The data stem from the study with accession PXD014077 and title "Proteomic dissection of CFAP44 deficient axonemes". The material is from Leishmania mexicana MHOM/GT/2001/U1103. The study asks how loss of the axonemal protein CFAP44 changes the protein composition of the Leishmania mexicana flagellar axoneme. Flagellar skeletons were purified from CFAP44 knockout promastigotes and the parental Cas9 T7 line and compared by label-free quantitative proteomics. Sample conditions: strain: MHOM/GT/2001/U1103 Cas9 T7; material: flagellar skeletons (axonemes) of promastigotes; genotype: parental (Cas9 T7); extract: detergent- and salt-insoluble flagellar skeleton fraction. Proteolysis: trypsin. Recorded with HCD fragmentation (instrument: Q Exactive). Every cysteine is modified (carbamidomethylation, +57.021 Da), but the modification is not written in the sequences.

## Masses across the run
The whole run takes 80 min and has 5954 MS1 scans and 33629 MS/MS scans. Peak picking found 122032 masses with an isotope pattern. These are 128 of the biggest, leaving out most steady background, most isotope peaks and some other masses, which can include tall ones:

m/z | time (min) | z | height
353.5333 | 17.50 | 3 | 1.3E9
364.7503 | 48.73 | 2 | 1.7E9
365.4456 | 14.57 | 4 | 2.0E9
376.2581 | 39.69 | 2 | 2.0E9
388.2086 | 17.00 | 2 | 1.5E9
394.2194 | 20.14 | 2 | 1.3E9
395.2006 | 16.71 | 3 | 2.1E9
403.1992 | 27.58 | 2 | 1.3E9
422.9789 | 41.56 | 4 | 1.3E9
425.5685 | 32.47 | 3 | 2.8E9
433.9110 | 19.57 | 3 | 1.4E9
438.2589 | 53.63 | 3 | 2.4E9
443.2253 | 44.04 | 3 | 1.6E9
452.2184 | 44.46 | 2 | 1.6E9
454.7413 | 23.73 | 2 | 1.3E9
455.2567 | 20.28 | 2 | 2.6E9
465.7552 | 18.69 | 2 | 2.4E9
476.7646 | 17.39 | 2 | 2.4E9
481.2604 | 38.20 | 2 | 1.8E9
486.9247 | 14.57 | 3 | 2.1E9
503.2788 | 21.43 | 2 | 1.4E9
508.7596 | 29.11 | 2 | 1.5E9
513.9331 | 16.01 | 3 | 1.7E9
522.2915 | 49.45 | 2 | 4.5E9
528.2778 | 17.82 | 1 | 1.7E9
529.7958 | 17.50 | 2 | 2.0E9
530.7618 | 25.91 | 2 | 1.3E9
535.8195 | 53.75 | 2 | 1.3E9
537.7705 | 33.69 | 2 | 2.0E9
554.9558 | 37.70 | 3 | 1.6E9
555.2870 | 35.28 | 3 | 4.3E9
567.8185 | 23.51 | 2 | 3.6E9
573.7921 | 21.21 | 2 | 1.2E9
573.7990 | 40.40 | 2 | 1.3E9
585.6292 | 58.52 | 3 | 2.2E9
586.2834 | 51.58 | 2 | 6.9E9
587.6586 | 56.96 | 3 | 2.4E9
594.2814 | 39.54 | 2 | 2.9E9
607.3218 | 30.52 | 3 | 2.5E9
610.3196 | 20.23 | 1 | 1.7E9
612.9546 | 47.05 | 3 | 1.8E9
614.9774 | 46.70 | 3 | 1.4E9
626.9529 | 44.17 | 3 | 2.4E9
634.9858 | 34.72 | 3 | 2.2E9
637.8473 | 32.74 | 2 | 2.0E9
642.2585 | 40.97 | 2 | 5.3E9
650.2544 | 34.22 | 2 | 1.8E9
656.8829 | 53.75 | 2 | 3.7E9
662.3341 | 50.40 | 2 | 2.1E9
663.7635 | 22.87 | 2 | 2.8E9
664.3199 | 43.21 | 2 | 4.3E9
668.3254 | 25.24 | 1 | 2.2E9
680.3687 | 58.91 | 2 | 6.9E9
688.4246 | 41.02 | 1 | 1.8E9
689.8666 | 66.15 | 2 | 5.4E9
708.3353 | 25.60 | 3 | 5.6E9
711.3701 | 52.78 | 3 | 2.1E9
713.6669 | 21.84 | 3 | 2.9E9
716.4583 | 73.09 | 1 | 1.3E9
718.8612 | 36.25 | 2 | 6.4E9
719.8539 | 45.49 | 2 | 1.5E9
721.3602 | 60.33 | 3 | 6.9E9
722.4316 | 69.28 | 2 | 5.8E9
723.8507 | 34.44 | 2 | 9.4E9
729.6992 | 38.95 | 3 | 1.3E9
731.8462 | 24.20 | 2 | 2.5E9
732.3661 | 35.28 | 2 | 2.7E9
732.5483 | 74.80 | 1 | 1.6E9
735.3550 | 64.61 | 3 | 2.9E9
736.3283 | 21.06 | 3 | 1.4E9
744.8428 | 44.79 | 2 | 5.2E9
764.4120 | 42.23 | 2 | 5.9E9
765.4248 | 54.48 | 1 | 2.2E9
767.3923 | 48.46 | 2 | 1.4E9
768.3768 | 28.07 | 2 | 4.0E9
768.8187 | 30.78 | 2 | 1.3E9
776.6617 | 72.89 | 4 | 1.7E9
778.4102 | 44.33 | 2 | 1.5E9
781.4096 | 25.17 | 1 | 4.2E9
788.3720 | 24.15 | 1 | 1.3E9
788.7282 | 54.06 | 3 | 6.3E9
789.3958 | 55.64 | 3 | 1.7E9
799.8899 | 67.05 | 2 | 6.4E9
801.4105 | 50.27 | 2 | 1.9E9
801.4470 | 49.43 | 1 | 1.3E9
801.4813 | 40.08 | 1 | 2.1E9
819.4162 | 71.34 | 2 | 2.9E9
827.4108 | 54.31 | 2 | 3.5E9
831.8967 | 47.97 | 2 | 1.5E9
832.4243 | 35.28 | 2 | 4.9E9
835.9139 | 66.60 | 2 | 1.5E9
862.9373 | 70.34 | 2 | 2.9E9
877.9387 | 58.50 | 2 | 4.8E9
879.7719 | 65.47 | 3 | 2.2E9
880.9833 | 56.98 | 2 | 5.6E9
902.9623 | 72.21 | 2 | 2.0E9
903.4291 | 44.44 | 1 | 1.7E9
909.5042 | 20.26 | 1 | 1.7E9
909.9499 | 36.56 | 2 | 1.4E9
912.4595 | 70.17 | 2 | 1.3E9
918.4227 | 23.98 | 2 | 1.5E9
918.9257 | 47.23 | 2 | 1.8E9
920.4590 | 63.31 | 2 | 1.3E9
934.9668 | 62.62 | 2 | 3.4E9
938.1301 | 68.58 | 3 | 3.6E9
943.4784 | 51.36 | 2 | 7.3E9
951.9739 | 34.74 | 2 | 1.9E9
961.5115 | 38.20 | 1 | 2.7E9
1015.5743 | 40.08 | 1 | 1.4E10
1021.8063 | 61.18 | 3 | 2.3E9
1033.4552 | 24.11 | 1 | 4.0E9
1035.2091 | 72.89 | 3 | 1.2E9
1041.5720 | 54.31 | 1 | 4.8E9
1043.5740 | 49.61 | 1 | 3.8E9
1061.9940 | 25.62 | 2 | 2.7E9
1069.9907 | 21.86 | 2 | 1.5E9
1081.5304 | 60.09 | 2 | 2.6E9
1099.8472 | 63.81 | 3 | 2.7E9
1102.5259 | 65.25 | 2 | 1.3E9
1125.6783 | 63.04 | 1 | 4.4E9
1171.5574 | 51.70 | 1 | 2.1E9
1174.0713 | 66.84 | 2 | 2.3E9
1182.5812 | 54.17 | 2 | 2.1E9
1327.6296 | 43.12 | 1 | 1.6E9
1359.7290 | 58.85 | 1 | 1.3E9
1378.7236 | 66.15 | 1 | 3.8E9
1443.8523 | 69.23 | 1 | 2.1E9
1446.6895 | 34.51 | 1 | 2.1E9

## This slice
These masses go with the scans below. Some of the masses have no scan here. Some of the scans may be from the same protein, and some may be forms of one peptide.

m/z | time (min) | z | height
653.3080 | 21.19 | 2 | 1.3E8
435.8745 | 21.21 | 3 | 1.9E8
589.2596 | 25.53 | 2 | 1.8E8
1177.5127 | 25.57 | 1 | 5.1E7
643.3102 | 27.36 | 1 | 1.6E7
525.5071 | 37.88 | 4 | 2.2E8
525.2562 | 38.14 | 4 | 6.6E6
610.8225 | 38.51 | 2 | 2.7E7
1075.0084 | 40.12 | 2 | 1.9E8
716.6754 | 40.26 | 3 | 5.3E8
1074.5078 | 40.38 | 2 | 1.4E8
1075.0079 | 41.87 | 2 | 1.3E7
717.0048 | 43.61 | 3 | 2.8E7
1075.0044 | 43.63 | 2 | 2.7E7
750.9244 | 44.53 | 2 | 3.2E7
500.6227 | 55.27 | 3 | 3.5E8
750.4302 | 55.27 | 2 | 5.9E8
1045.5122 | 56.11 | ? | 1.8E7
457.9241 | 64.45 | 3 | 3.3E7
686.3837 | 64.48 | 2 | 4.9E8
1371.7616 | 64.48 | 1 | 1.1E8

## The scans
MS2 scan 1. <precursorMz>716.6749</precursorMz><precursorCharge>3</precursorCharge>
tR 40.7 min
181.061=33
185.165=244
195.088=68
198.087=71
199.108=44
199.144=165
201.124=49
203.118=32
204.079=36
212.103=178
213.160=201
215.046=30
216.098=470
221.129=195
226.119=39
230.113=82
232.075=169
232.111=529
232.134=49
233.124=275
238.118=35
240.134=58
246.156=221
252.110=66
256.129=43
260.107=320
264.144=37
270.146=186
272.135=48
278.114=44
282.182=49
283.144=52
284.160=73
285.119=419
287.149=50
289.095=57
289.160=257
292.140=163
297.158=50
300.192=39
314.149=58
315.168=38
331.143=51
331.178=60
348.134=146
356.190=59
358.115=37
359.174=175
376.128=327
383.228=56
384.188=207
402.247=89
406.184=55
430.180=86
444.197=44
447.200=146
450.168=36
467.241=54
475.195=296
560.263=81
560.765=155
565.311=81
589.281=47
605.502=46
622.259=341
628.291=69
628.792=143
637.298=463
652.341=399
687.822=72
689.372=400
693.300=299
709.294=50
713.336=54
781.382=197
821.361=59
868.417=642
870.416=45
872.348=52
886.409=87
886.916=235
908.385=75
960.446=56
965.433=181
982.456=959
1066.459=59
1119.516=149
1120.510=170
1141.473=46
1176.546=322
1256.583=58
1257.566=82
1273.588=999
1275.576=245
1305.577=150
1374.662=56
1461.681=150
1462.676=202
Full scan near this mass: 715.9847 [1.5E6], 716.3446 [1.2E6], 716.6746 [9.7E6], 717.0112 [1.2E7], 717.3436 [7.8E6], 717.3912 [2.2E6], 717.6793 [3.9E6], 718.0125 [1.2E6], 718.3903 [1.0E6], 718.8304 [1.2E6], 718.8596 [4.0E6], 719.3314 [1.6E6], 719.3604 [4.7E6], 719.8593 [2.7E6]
Hits:
#1 SGACVVLSTPGHNSESYLGGR (0.99)
Peak identities: y12 at 1273.588, y9 at 982.456, y8 at 868.417, int. CV-28 at 232.111, b3 at 216.098, y12^2 at 637.298, y6 at 652.341, int. PGHNSE at 622.259, b4 at 376.128, y11 at 1176.546, int. CV at 260.107, b5 at 475.195, y3 at 289.160, int. VL-28 at 185.165, y14 iso1 at 1462.676, int. VL at 213.160, y7 at 781.382, y9-17 at 965.433, int. CVV at 359.174, y10 iso1 at 1120.510, int. AC at 232.075, int. VV at 199.144, int. PGH at 292.140, y14 at 1461.681, y10 at 1119.516, a4 at 348.134, a5 at 447.200, y12-17^2 at 628.792, y4 at 402.247, y10^2 at 560.263, y5 at 565.311, y13^2 at 687.822, b3-18 at 198.087, y12-18^2 at 628.291, int. GH at 195.088, int. HN at 252.110, int. GAC at 289.095, int. PGHN at 406.184, int. ACV at 331.143, int. VLS-18 at 282.182, int. LS at 201.124, y3-17 at 272.135, int. TP at 199.108, int. TPG at 256.129, int. VLS at 300.192, b4-18 at 358.115, int. AC-28 at 204.079, int. TPG-18 at 238.118

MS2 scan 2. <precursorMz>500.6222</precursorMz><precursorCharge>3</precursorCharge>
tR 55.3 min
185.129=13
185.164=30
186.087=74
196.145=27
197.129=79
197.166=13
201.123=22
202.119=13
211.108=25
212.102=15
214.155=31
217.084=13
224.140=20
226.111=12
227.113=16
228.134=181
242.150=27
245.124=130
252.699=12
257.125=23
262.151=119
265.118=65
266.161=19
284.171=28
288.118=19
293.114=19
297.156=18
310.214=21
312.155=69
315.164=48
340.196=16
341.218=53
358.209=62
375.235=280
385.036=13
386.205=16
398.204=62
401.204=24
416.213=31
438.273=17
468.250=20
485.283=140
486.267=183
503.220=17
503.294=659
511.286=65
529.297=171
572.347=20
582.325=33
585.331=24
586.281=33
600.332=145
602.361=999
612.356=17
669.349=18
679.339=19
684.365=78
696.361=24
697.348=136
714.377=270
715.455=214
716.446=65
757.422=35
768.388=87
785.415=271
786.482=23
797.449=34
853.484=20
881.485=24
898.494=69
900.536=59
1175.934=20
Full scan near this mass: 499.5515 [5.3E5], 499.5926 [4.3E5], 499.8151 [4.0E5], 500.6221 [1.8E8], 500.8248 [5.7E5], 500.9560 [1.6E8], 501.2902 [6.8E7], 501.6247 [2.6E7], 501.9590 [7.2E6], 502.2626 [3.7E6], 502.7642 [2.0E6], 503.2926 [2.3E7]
Hits:
#1 KADTLANALVQLSR (0.99)
Peak identities: y5 at 602.361, y4 at 503.294, y3 at 375.235, b8 at 785.415, b7 at 714.377, y4-17 at 486.267, int. VQ at 228.134, b5 at 529.297, b6 at 600.332, y4-18 at 485.283, b7-17 at 697.348, y2-17 at 245.124, y2 at 262.151, b8-17 at 768.388, int. AN at 186.087, b9 at 898.494, b5-18 at 511.286, b4-18 at 398.204, y3-17 at 358.209, int. LVQ at 341.218, b3 at 315.164, a8 at 757.422, b6-18 at 582.325, int. QL-28 at 214.155, b4 at 416.213, int. QL at 242.150, b7-18 at 696.361, int. ADTL at 401.204, y5-17 at 585.331, y7 at 786.482, int. ANA at 257.125, int. LS at 201.123, int. ADT at 288.118, b3-18 at 297.156, int. DT at 217.084, int. LA at 185.129

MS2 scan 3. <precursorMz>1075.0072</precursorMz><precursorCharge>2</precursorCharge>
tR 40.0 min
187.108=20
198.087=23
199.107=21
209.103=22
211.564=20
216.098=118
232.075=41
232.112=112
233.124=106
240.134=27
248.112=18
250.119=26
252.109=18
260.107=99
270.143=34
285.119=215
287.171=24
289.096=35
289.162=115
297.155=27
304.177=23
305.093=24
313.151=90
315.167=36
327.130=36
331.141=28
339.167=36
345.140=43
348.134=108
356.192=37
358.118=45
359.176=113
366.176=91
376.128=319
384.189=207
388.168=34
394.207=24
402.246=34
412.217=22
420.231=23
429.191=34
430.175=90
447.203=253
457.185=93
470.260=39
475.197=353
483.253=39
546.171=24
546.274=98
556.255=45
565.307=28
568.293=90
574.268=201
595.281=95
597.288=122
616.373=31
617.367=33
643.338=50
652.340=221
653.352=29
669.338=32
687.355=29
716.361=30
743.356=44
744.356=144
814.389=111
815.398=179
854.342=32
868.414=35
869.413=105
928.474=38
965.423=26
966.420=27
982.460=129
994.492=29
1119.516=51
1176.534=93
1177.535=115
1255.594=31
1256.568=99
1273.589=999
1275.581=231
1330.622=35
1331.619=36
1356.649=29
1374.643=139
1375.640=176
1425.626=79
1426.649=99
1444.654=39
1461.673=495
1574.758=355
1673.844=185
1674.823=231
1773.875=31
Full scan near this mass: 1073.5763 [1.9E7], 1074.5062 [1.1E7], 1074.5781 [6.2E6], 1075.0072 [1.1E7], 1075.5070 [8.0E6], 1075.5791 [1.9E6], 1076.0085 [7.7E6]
Hits:
#1 SGACVVLSTPGHNSESYLGGR via the M+1 peak (0.99)
Peak identities: y12 at 1273.589, y14 at 1461.673, y15 at 1574.758, b5 at 475.197, b4 at 376.128, a5 at 447.203, y6 at 652.340, b6 at 574.268, y13 iso1 at 1375.640, y13 at 1374.643, y9 at 982.460, b3 at 216.098, y11 iso1 at 1177.535, y3 at 289.162, int. CVV at 359.176, int. CV-28 at 232.112, a4 at 348.134, y8 iso1 at 869.413, int. CV at 260.107, y12-17 at 1256.568, a6 at 546.274, y11 at 1176.534, b5-18 at 457.185, y10 at 1119.516, b4-18 at 358.118, b6-18 at 556.255, int. AC at 232.075, y14-17 at 1444.654, int. GAC at 289.096, y8 at 868.414, y4 at 402.246, int. GACV at 388.168, b7-18 at 669.338, y12-18 at 1255.594, b7 at 687.355, int. ACV at 331.141, y5 at 565.307, y9-17 iso1 at 966.420, y9-17 at 965.423, b3-18 at 198.087, int. TP at 199.107, int. HN at 252.109

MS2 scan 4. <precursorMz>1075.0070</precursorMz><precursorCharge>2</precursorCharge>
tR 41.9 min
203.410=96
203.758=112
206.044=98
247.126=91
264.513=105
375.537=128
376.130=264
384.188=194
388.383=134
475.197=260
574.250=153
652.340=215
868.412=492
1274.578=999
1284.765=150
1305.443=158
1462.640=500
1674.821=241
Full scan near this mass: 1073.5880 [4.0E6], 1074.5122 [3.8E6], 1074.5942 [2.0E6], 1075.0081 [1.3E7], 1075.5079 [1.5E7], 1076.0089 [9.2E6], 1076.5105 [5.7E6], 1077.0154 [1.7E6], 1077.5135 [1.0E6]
Compared with scan 1, this peptide measures about 1.00 Da heavier. The peaks in common include scan 1's b4, b5, y6 and y8. Moved by the same mass: scan 1's y12 to 1274.578.
Hits:
#1 SGACVVLSTPGHN(+0.98)SESYLGGR (0.90)
Peak identities: y12 at 1274.578, y14 at 1462.640, y8 at 868.412, b4 at 376.130, b5 at 475.197, y16 at 1674.821, y6 at 652.340

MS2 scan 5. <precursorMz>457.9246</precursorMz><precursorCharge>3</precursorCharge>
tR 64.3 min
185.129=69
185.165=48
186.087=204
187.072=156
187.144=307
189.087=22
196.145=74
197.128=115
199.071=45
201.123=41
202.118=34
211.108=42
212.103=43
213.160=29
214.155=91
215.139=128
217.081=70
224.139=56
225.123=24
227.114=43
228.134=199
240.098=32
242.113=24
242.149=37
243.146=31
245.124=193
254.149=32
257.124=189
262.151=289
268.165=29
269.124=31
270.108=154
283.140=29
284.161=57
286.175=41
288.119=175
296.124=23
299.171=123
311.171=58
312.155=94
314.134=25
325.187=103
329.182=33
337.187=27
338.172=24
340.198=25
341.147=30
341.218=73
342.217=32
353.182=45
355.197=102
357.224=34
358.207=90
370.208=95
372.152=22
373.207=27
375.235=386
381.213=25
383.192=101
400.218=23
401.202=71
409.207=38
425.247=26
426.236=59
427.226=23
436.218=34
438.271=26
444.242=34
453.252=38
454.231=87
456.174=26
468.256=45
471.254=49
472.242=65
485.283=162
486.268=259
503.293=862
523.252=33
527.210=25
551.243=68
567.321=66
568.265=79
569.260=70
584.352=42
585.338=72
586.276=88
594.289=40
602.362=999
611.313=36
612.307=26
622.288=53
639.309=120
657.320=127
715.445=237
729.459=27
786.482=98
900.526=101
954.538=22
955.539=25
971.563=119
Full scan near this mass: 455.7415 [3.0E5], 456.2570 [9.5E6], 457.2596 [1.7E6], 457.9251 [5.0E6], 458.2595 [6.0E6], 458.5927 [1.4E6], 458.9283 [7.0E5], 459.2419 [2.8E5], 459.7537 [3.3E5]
Relative to scan 2, the neutral mass is about 128.09 Da lighter. The peaks in common include scan 2's y2, y3, y4, y5 and y7. Moved by the same mass: that scan's b3 to 187.072 (b2 here), b4 to 288.119 (b3 here), b5 to 401.202 (b4 here), b6 to 472.242 (b5 here), b8 to 657.320 (b7 here).
Hits:
#1 ADTLANALVQLSR (0.99)
Peak identities: y5 at 602.362, y4 at 503.293, y3 at 375.235, int. TL-28 at 187.144, y2 at 262.151, y4-17 at 486.268, y6 at 715.445, int. AN at 186.087, int. VQ at 228.134, y2-17 at 245.124, int. ANA at 257.124, b3 at 288.119, y4-18 at 485.283, b2 at 187.072, b3-18 at 270.108, int. TL at 215.139, b7 at 657.320, int. LAN at 299.171, b7-18 at 639.309, y9 at 971.563, int. TL-18 at 197.128, y8 at 900.526, b4-18 at 383.192, y7 at 786.482, int. LANA at 370.208, int. QL-28 at 214.155, y3-17 at 358.207, b5-18 at 454.231, int. LVQ at 341.218, y5-17 at 585.338, b4 at 401.202, int. DT at 217.081, b6-17 at 569.260, int. LA at 185.129, b5 at 472.242, int. QLS-18 at 311.171, int. LV-28 at 185.165, int. DT-18 at 199.071, y5-18 at 584.352, int. TLA at 286.175, int. LS at 201.123, int. QL at 242.149, y3-18 at 357.224, a5 at 444.242, int. QLS at 329.182, y4-18^2 at 243.146, int. TLA-18 at 268.165, int. LV at 213.160, a4 at 373.207, y9-17 iso1 at 955.539, int. TLAN at 400.218, y9-17 at 954.538, int. DT-28 at 189.087

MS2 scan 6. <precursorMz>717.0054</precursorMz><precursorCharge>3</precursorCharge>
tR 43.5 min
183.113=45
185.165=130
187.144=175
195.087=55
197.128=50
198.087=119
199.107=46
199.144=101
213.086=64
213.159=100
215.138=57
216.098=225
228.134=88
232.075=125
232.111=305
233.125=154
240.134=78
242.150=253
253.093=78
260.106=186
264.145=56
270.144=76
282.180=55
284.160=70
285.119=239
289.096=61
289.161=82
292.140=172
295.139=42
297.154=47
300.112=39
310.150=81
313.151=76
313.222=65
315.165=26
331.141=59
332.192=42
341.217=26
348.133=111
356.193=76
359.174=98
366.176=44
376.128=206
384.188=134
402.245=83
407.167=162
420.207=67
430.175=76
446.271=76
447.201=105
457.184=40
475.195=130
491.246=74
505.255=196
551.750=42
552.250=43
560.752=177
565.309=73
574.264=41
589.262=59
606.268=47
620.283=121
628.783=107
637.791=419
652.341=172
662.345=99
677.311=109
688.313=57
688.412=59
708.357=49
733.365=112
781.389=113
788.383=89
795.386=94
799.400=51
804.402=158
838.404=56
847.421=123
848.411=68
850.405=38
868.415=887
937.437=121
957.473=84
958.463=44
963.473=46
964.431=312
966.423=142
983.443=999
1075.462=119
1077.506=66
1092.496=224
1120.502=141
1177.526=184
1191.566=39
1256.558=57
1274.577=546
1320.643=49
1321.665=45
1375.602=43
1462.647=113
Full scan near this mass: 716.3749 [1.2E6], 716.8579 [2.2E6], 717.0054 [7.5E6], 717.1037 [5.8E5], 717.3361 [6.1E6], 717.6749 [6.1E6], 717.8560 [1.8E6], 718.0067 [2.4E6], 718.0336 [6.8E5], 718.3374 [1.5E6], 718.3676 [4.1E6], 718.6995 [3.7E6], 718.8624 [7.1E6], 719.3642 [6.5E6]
The same neutral mass as scan 4, at another charge, but 2 min later. Shared peaks include scan 4's b4, b5, y6, y8, y12 and y14.
Hits:
#1 SGACVVLSTPGHN(+0.98)SESYLGGR (0.99)
Peak identities: y9 at 983.443, y8 at 868.415, y12 at 1274.577, y12^2 at 637.791, int. CV-28 at 232.111, b3 at 216.098, b4 at 376.128, int. CV at 260.106, y11 at 1177.526, y10^2 at 560.752, y6 at 652.341, int. PGH at 292.140, int. PGHN(+0.98) at 407.167, y9-17 at 966.423, y10 at 1120.502, b5 at 475.195, int. VL-28 at 185.165, int. AC at 232.075, b3-18 at 198.087, y14 at 1462.647, y7 at 781.389, a4 at 348.133, y12-18^2 at 628.783, a5 at 447.201, int. VV at 199.144, int. VL at 213.159, int. CVV at 359.174, y15^2 at 788.383, int. LGG at 228.134, y4 at 402.245, y3 at 289.161, int. HN(+0.98) at 253.093, y5 at 565.309, int. GAC at 289.096, y11^2 at 589.262, int. ACV at 331.141, y13^2 at 688.313, y12-18 at 1256.558, int. GH at 195.087, int. TP at 199.107, y18-18^2 at 958.463, y10-18^2 iso1 at 552.250, y10-18^2 at 551.750, b6 at 574.264, b5-18 at 457.184, y8-18 at 850.405

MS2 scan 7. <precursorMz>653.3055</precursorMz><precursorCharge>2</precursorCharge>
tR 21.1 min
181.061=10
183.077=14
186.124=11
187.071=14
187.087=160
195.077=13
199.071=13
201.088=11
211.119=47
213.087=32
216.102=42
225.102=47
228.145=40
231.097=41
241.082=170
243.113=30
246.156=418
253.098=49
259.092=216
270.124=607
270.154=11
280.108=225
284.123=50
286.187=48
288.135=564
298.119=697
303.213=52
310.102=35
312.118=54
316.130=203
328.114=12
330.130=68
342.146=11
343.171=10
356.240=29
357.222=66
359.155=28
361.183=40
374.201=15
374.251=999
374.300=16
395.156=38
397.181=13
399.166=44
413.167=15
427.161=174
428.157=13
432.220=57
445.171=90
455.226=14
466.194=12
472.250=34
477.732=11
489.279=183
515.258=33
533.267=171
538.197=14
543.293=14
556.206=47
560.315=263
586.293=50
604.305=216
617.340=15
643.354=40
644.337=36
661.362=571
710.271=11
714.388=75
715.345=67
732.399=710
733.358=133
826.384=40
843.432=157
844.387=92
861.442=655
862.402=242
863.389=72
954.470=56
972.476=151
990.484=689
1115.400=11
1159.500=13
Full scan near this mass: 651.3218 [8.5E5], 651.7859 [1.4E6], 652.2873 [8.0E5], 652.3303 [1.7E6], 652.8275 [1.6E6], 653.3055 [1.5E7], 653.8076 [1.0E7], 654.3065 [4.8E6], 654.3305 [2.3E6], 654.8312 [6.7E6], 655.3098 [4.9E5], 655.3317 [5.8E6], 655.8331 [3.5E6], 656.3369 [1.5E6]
Hits:
#1 EWEEATADARK (0.99)
Peak identities: y3 at 374.251, y7 at 732.399, b2-18 at 298.119, y9 at 990.484, y8 at 861.442, y6 at 661.362, a2 at 288.135, y5 at 560.315, int. EE at 259.092, b2 at 316.130, y4 at 489.279, b3-18 at 427.161, int. EE-18 at 241.082, y8-18 at 843.432, y9-18 at 972.476, b3 at 445.171, y7-18 at 714.388, int. EEA at 330.130, y3-17 at 357.222, int. EEA-18 at 312.118, y2 at 303.213, y2-17 at 286.187, b4-18 at 556.206, int. EE-28 at 231.097, int. AR at 228.145, y6-18 at 643.354, y6-17 at 644.337, y4-17 at 472.250, y3-18 at 356.240, int. ATAD at 359.155, int. EA-18 at 183.077, y5-17 at 543.293, int. AD at 187.071, b10 at 1159.500, int. EA at 201.088, int. DAR at 343.171

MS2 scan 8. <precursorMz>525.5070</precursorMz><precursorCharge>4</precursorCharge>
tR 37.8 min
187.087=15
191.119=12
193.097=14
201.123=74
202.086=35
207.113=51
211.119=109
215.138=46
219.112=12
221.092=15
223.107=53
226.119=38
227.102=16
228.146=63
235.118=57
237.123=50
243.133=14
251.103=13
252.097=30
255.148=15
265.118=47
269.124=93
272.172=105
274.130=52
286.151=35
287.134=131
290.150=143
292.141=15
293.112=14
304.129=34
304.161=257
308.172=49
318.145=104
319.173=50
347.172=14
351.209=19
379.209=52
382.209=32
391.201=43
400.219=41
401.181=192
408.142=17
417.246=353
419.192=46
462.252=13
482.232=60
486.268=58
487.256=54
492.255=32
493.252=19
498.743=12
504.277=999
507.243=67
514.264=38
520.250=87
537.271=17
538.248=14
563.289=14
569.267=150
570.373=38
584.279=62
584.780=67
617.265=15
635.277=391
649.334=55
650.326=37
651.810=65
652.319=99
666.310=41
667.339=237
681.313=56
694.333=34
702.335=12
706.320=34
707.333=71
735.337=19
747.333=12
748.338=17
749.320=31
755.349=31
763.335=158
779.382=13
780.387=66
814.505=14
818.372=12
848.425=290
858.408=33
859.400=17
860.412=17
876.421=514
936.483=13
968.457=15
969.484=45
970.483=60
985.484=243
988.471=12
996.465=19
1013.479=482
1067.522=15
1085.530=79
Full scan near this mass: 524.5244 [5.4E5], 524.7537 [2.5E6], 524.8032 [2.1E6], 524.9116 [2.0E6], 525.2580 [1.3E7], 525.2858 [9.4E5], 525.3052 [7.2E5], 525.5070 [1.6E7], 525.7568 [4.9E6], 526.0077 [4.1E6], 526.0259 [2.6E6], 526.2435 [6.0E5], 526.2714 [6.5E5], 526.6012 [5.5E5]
Hits:
#1 ARYEDAGLHPGYTYSLER via the M+1 peak (0.99)
Peak identities: y4 at 504.277, b8 at 876.421, b9 at 1013.479, b5 at 635.277, y3 at 417.246, a8 at 848.425, y2 at 304.161, a9 at 985.484, y5 at 667.339, b7 at 763.335, y2-17 at 287.134, b2-17 at 211.119, b5^2 at 318.145, b4 at 520.250, y9 at 1085.530, int. SL at 201.123, b13-18^2 at 707.333, b9^2 at 507.243, b11^2 iso1 at 584.780, b2 at 228.146, b11^2 at 584.279, y4-18 at 486.268, int. HP at 235.118, y5-18 at 649.334, y4-17 at 487.256, int. YS-28 at 223.107, int. AGLH at 379.209, int. YT-28 at 237.123, int. GLH at 308.172, int. YT at 265.118, int. PGYT at 419.192, int. LE-28 at 215.138, y3-17 at 400.219, y2-18 at 286.151, b6 at 706.320, b8-18 at 858.408, a4 at 492.255, a7 at 735.337, b8-17 at 859.400, int. YED at 408.142, b5-18 at 617.265, int. HPG at 292.141, int. GY at 221.092, y9-18 at 1067.522, int. GY-28 at 193.097, int. LE at 243.133, int. YE at 293.112, int. YS at 251.103, y8 at 988.471

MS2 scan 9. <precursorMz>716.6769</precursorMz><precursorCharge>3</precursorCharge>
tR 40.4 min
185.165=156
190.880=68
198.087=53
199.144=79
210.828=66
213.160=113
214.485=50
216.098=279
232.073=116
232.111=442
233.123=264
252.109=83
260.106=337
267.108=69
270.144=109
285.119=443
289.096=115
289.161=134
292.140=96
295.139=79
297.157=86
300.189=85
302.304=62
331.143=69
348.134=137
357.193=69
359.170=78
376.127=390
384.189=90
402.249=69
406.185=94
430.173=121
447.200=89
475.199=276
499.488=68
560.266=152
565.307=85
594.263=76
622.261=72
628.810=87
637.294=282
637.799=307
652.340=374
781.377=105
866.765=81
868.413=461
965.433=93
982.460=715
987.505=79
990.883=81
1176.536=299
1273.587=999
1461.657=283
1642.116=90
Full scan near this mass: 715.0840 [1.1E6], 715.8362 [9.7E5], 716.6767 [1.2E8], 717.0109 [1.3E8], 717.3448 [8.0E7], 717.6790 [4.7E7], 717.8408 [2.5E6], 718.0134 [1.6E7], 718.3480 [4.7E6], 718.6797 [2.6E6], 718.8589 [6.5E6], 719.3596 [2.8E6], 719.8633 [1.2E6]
The same precursor as scan 1 and at about the same time. Recurring here: scan 1's y7, y8, y9, y10^2, y11, y12, y12^2 and y14.
Hits:
#1 SGACVVLSTPGHNSESYLGGR (0.99)
Peak identities: y12 at 1273.587, y9 at 982.460, y8 at 868.413, int. CV-28 at 232.111, b4 at 376.127, y6 at 652.340, int. CV at 260.106, y12^2 iso1 at 637.799, y11 at 1176.536, y14 at 1461.657, y12^2 at 637.294, b3 at 216.098, b5 at 475.199, int. VL-28 at 185.165, y10^2 at 560.266, a4 at 348.134, y3 at 289.161, int. AC at 232.073, int. GAC at 289.096, int. VL at 213.160, y7 at 781.377, int. PGH at 292.140, int. PGHN at 406.185, y9-17 at 965.433, a5 at 447.200, y5 at 565.307, int. VLS at 300.189, int. HN at 252.109, int. VV at 199.144, int. PGHNSE at 622.261, y4 at 402.249, int. ACV at 331.143, b3-18 at 198.087

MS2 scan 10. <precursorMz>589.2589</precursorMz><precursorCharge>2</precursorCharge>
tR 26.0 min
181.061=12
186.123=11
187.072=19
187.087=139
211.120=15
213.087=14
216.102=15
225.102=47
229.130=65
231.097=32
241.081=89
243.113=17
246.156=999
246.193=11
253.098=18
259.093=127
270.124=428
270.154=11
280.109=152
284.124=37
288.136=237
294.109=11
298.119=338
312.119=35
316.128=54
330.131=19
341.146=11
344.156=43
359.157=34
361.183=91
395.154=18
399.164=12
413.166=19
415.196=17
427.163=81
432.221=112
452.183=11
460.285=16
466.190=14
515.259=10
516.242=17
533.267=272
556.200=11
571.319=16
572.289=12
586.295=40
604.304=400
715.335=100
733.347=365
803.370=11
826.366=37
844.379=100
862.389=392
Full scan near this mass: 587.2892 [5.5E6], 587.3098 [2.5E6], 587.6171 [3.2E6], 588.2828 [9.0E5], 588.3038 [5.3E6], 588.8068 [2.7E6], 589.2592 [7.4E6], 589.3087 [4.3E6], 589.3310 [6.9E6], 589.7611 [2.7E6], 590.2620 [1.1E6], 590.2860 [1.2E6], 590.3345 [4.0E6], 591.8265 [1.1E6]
Compared with scan 7, this peptide measures about 128.09 Da lighter. Recurring here: scan 7's b2. Shifted by that mass: scan 7's y3 to 246.156 (y2 here), y4 to 361.183 (y3 here), y5 to 432.221 (y4 here), y6 to 533.267 (y5 here), y7 to 604.304 (y6 here).
Hits:
#1 EWEEATADAR (0.99)
Peak identities: y2 at 246.156, y6 at 604.304, y8 at 862.389, y7 at 733.347, b2-18 at 298.119, y5 at 533.267, a2 at 288.136, int. EE at 259.093, y4 at 432.221, y7-18 at 715.335, y8-18 at 844.379, y3 at 361.183, int. EE-18 at 241.081, b3-18 at 427.163, y2-17 at 229.130, b2 at 316.128, y3-17 at 344.156, y6-18 at 586.295, int. EEA-18 at 312.119, int. ATAD at 359.157, int. EE-28 at 231.097, int. AD at 187.072, int. EEA at 330.131, y5-17 at 516.242, y4-17 at 415.196, b4-18 at 556.200, y5-18 at 515.259

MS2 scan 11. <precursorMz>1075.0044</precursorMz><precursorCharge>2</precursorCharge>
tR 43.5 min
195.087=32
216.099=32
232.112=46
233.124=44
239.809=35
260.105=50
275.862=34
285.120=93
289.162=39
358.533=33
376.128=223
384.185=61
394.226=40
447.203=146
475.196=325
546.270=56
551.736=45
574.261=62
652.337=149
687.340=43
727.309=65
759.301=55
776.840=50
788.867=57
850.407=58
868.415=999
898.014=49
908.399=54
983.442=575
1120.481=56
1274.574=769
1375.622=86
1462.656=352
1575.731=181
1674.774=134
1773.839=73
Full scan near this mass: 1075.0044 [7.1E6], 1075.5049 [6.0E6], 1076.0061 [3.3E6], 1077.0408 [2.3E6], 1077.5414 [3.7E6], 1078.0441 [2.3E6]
Same neutral mass as scan 6, in a different charge state and at about the same time. The peaks in common include scan 6's b6, y3, y6, y8, y9, y10, y12 and y14.
Hits:
#1 SGACVVLSTPGHN(+0.98)SESYLGGR (0.99)
Peak identities: y8 at 868.415, y12 at 1274.574, y9 at 983.442, y14 at 1462.656, b5 at 475.196, b4 at 376.128, y15 at 1575.731, y6 at 652.337, a5 at 447.203, y13 at 1375.622, b6 at 574.261, y8-18 at 850.407, a6 at 546.270, y10 at 1120.481, int. CV at 260.105, int. CV-28 at 232.112, b7 at 687.340, y3 at 289.162, int. GH at 195.087, b3 at 216.099

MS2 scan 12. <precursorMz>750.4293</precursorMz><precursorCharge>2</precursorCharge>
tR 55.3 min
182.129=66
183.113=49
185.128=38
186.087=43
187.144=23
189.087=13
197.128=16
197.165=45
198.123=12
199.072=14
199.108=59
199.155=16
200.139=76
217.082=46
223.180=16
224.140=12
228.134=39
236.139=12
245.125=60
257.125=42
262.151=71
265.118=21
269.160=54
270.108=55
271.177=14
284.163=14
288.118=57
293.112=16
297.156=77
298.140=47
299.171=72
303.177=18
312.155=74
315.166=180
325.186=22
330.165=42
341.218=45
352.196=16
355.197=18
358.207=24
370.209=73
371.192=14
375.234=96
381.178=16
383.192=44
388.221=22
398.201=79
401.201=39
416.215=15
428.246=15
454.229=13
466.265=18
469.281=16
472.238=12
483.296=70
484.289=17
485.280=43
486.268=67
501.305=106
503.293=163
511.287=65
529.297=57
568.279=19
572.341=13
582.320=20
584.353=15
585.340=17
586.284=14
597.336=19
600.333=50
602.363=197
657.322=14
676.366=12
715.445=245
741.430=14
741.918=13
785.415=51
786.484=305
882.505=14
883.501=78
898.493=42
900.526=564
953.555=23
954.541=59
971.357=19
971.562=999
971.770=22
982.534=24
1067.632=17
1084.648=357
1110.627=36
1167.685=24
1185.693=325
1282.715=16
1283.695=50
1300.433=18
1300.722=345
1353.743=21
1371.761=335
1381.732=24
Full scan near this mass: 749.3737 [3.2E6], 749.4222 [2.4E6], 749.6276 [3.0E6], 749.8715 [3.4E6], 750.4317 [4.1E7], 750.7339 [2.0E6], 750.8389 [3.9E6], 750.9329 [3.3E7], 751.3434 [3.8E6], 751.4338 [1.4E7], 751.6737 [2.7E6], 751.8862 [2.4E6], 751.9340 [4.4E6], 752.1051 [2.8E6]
The same neutral mass as scan 2, at another charge and at about the same time. Recurring here: scan 2's b6, b8, b9, y2, y3, y4, y5 and y7.
Hits:
#1 KADTLANALVQLSR (0.99)
Peak identities: y9 at 971.562, y8 at 900.526, y10 at 1084.648, y12 at 1300.722, y13 at 1371.761, y11 at 1185.693, y7 at 786.484, y6 at 715.445, y5 at 602.363, b3 at 315.166, y4 at 503.293, a5 at 501.305, y3 at 375.234, b4-18 at 398.201, y8-17 at 883.501, b3-18 at 297.156, b2 at 200.139, int. DTL-18 at 312.155, int. LANA at 370.209, int. LAN at 299.171, y2 at 262.151, y4-17 at 486.268, b2-18 at 182.129, b5-18 at 511.287, y2-17 at 245.125, y9-17 at 954.541, int. ADT at 288.118, b5 at 529.297, int. ADT-18 at 270.108, b8 at 785.415, y12-17 at 1283.695, b6 at 600.333, b2-17 at 183.113, b3-17 at 298.140, int. DT at 217.082, int. LVQ at 341.218, y4-18 at 485.280, int. AN at 186.087, b9 at 898.493, int. ANA at 257.125, int. DTL at 330.165, int. VQ at 228.134, int. ADTL at 401.201, int. LA at 185.128, y3-17 at 358.207, y11-18 at 1167.685, y9-18 at 953.555, a4 at 388.221, y13-18 at 1353.743, b6-18 at 582.320, y5-17 at 585.340, y12-18 at 1282.715, y5-18 at 584.353, b4 at 416.215, prec-18^2 at 741.430, int. DT-18 at 199.072, prec-17^2 at 741.918, a6 at 572.341, int. DT-28 at 189.087

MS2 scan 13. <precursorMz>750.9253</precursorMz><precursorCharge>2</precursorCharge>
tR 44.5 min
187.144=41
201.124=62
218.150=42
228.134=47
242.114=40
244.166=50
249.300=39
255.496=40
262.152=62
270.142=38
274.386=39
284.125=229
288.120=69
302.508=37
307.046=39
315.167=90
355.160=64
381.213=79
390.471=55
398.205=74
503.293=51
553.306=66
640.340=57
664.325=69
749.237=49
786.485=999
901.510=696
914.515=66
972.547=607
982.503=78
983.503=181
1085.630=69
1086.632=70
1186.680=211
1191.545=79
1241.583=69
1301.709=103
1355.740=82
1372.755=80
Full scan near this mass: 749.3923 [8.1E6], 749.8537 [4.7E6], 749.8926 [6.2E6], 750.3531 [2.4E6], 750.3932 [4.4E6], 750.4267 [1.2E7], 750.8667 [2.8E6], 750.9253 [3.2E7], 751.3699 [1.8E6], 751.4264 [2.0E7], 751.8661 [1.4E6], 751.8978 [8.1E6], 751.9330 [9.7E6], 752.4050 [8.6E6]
Against scan 2, the neutral mass is about 0.99 Da heavier. The peaks in common include that scan's b3, y2, y4 and y7.
Hits:
#1 KADTLAN(+0.98)ALVQLSR (0.99)
Peak identities: y7 at 786.485, y8 at 901.510, y9 at 972.547, y11 at 1186.680, y12 at 1301.709, b3 at 315.167, y13 at 1372.755, b4-18 at 398.205, y10 iso1 at 1086.632, int. ADT at 288.120, y10 at 1085.630, int. LS at 201.124, y2 at 262.152, y4 at 503.293, int. VQ at 228.134

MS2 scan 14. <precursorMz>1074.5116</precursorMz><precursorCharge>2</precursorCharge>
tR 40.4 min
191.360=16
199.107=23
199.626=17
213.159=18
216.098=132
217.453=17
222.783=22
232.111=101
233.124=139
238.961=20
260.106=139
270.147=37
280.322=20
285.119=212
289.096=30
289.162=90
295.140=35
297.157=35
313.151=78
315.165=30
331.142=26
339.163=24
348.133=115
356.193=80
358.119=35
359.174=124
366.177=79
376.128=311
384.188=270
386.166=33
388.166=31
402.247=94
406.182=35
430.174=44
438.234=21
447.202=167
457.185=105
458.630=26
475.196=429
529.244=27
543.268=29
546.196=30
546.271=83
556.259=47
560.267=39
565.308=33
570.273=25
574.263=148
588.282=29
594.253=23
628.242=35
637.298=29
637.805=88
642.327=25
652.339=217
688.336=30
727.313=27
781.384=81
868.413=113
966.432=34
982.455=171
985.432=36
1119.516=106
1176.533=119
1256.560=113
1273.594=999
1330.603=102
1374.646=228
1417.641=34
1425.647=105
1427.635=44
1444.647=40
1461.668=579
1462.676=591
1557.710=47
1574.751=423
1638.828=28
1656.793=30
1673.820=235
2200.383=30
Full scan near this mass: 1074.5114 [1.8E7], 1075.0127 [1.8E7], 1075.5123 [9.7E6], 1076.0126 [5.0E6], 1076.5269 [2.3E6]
The same neutral mass as scan 9, at another charge and at about the same time. The peaks in common include scan 9's y7, y8, y9, y10^2, y11, y12, y12^2 and y14.
Hits:
#1 SGACVVLSTPGHNSESYLGGR (0.99)
Peak identities: y12 at 1273.594, y14 iso1 at 1462.676, y14 at 1461.668, b5 at 475.196, y15 at 1574.751, b4 at 376.128, y16 at 1673.820, y13 at 1374.646, y6 at 652.339, y9 at 982.455, a5 at 447.202, b6 at 574.263, int. CV at 260.106, b3 at 216.098, int. CVV at 359.174, y11 at 1176.533, a4 at 348.133, y8 at 868.413, y12-17 at 1256.560, y10 at 1119.516, b5-18 at 457.185, int. CV-28 at 232.111, y4 at 402.247, y3 at 289.162, a6 at 546.271, y7 at 781.384, b6-18 at 556.259, y14-17 at 1444.647, y10^2 at 560.267, b4-18 at 358.119, int. PGHN at 406.182, y5 at 565.308, int. GACV at 388.166, int. GAC at 289.096, y16-17 at 1656.793, y12^2 at 637.298, int. ACV at 331.142, int. TP at 199.107, int. VL at 213.159

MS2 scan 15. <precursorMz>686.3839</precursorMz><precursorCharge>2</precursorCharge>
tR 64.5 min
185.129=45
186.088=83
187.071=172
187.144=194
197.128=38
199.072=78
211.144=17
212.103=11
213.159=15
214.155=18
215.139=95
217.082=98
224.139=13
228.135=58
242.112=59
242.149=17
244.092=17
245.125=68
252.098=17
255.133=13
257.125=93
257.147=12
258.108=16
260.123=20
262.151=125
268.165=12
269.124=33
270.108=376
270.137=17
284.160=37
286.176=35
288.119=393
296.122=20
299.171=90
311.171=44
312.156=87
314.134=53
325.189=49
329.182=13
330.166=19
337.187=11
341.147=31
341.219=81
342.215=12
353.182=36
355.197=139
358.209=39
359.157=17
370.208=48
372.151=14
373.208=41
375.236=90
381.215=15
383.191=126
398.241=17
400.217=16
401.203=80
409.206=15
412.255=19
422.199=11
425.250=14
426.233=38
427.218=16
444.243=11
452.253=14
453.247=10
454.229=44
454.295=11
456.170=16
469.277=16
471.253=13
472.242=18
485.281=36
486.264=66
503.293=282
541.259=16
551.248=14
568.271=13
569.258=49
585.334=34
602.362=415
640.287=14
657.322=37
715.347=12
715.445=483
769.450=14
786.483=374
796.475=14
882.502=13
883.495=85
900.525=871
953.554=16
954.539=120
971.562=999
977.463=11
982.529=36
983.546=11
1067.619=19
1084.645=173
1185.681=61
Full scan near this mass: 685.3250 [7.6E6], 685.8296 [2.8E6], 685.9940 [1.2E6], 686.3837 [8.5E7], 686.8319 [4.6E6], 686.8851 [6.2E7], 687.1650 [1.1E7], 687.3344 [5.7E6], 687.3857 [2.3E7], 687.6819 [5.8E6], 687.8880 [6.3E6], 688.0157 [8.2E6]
Same neutral mass as scan 5, at another charge and at about the same time. The peaks in common include that scan's y2, y3, y4, y5, y6, y7, y8 and y9.
Hits:
#1 ADTLANALVQLSR (0.99)
Peak identities: y9 at 971.562, y8 at 900.525, y6 at 715.445, y5 at 602.362, b3 at 288.119, b3-18 at 270.108, y7 at 786.483, y4 at 503.293, int. TL-28 at 187.144, y10 at 1084.645, b2 at 187.071, b4-18 at 383.191, y2 at 262.151, y9-17 at 954.539, int. DT at 217.082, int. TL at 215.139, int. ANA at 257.125, y3 at 375.236, int. LAN at 299.171, int. DTL-18 at 312.156, y8-17 at 883.495, int. AN at 186.088, int. LVQ at 341.219, b4 at 401.203, int. DT-18 at 199.072, y2-17 at 245.125, y4-17 at 486.264, int. VQ at 228.135, b6-17 at 569.258, int. LANA at 370.208, int. LA at 185.129, b5-18 at 454.229, int. QLS-18 at 311.171, a4 at 373.208, y3-17 at 358.209, int. TL-18 at 197.128, b7 at 657.322, y4-18 at 485.281, int. TLA at 286.176, y5-17 at 585.334, a3 at 260.123, int. DTL at 330.166, int. ALVQ at 412.255, y10-17 at 1067.619, int. QL-28 at 214.155, b5 at 472.242, int. QL at 242.149, int. NALV at 398.241, int. TLAN at 400.217, y9-18 at 953.554, int. LV at 213.159, b7-17 at 640.287, y7-17 at 769.450, b6-18 at 568.271, int. QLS at 329.182, int. TLA-18 at 268.165, a5 at 444.243

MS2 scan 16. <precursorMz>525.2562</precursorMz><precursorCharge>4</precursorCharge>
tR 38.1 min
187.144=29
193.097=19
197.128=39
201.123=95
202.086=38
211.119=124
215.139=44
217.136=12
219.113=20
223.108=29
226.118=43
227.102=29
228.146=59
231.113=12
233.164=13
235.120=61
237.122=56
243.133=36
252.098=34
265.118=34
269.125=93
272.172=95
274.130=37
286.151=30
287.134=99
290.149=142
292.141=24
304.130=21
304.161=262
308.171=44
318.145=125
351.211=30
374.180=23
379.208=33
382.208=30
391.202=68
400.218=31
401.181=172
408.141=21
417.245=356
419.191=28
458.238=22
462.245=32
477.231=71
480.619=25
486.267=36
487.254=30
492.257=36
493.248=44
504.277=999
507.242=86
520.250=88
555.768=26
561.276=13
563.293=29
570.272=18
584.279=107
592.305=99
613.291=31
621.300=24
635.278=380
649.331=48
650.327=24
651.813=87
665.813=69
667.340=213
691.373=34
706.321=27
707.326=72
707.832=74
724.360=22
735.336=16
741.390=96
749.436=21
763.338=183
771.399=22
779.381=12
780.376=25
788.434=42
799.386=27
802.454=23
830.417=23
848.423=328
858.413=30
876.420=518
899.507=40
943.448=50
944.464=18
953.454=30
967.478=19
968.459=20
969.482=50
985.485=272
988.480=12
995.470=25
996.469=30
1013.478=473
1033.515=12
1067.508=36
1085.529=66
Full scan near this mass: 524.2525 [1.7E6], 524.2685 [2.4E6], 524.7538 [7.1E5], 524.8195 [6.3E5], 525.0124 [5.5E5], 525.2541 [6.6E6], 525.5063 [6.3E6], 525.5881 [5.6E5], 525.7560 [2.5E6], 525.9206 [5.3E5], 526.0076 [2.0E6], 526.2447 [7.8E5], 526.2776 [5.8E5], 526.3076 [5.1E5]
Hits:
#1 ARYEDAGLHPGYTYSLER (0.99)
Peak identities: y4 at 504.277, b8 at 876.420, b9 at 1013.478, b5 at 635.278, y3 at 417.245, a8 at 848.423, a9 at 985.485, y2 at 304.161, y5 at 667.340, b7 at 763.338, b5^2 at 318.145, b2-17 at 211.119, b11^2 at 584.279, y2-17 at 287.134, int. SL at 201.123, b4 at 520.250, b9^2 at 507.242, b13-18^2 iso1 at 707.832, b13-18^2 at 707.326, b12^2 at 665.813, y9 at 1085.529, int. HP at 235.120, b2 at 228.146, int. YT-28 at 237.122, y5-18 at 649.331, int. LE-28 at 215.139, int. GLH at 308.171, int. LE at 243.133, y9-18 at 1067.508, a4 at 492.257, y4-18 at 486.267, int. YT at 265.118, int. AGLH at 379.208, y3-17 at 400.218, y4-17 at 487.254, b8-18 at 858.413, b9-18 iso1 at 996.469, y2-18 at 286.151, int. PGYT at 419.191, b6 at 706.321, b10^2 at 555.768, b9-18 at 995.470, int. HPG at 292.141, b3-17 at 374.180, int. YED at 408.141, a7 at 735.336, y8 at 988.480

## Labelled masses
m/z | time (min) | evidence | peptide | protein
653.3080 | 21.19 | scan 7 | EWEEATADARK | Calpain catalytic domain-containing protein (E8NHG6)
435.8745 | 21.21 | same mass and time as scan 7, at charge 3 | EWEEATADARK | Calpain catalytic domain-containing protein (E8NHG6)
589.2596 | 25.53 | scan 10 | EWEEATADAR | Calpain catalytic domain-containing protein (E8NHG6)
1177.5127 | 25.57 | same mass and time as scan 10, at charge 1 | EWEEATADAR | Calpain catalytic domain-containing protein (E8NHG6)
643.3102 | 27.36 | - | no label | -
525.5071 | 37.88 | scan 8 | ARYEDAGLHPGYTYSLER via the M+1 peak | Calpain catalytic domain-containing protein (E8NHG6)
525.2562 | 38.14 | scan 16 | ARYEDAGLHPGYTYSLER | Calpain catalytic domain-containing protein (E8NHG6)
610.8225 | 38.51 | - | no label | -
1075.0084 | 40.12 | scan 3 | SGACVVLSTPGHNSESYLGGR via the M+1 peak | Calpain catalytic domain-containing protein (E8NHG6)
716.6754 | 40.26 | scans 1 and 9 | SGACVVLSTPGHNSESYLGGR | Calpain catalytic domain-containing protein (E8NHG6)
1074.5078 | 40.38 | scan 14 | SGACVVLSTPGHNSESYLGGR | Calpain catalytic domain-containing protein (E8NHG6)
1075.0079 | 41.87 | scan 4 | SGACVVLSTPGHN(+0.98)SESYLGGR | Calpain catalytic domain-containing protein (E8NHG6)
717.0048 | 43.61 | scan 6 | SGACVVLSTPGHN(+0.98)SESYLGGR | Calpain catalytic domain-containing protein (E8NHG6)
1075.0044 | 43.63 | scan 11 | SGACVVLSTPGHN(+0.98)SESYLGGR | Calpain catalytic domain-containing protein (E8NHG6)
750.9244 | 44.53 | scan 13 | KADTLAN(+0.98)ALVQLSR | Calpain catalytic domain-containing protein (E8NHG6)
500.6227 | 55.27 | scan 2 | KADTLANALVQLSR | Calpain catalytic domain-containing protein (E8NHG6)
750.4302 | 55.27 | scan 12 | KADTLANALVQLSR | Calpain catalytic domain-containing protein (E8NHG6)
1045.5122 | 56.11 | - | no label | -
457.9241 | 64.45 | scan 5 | ADTLANALVQLSR | Calpain catalytic domain-containing protein (E8NHG6)
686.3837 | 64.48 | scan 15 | ADTLANALVQLSR | Calpain catalytic domain-containing protein (E8NHG6)
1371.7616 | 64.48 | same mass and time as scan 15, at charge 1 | ADTLANALVQLSR | Calpain catalytic domain-containing protein (E8NHG6)

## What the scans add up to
- Scans 1, 2, 3, 4, 5, 6, 7, 8, 9, 10, 11, 12, 13, 14, 15 and 16: 6 peptides of Calpain catalytic domain-containing protein (LmxM_30_0440_1, E8NHG6). These scans cover residues 390-434 and 444-461 of its 724 residues.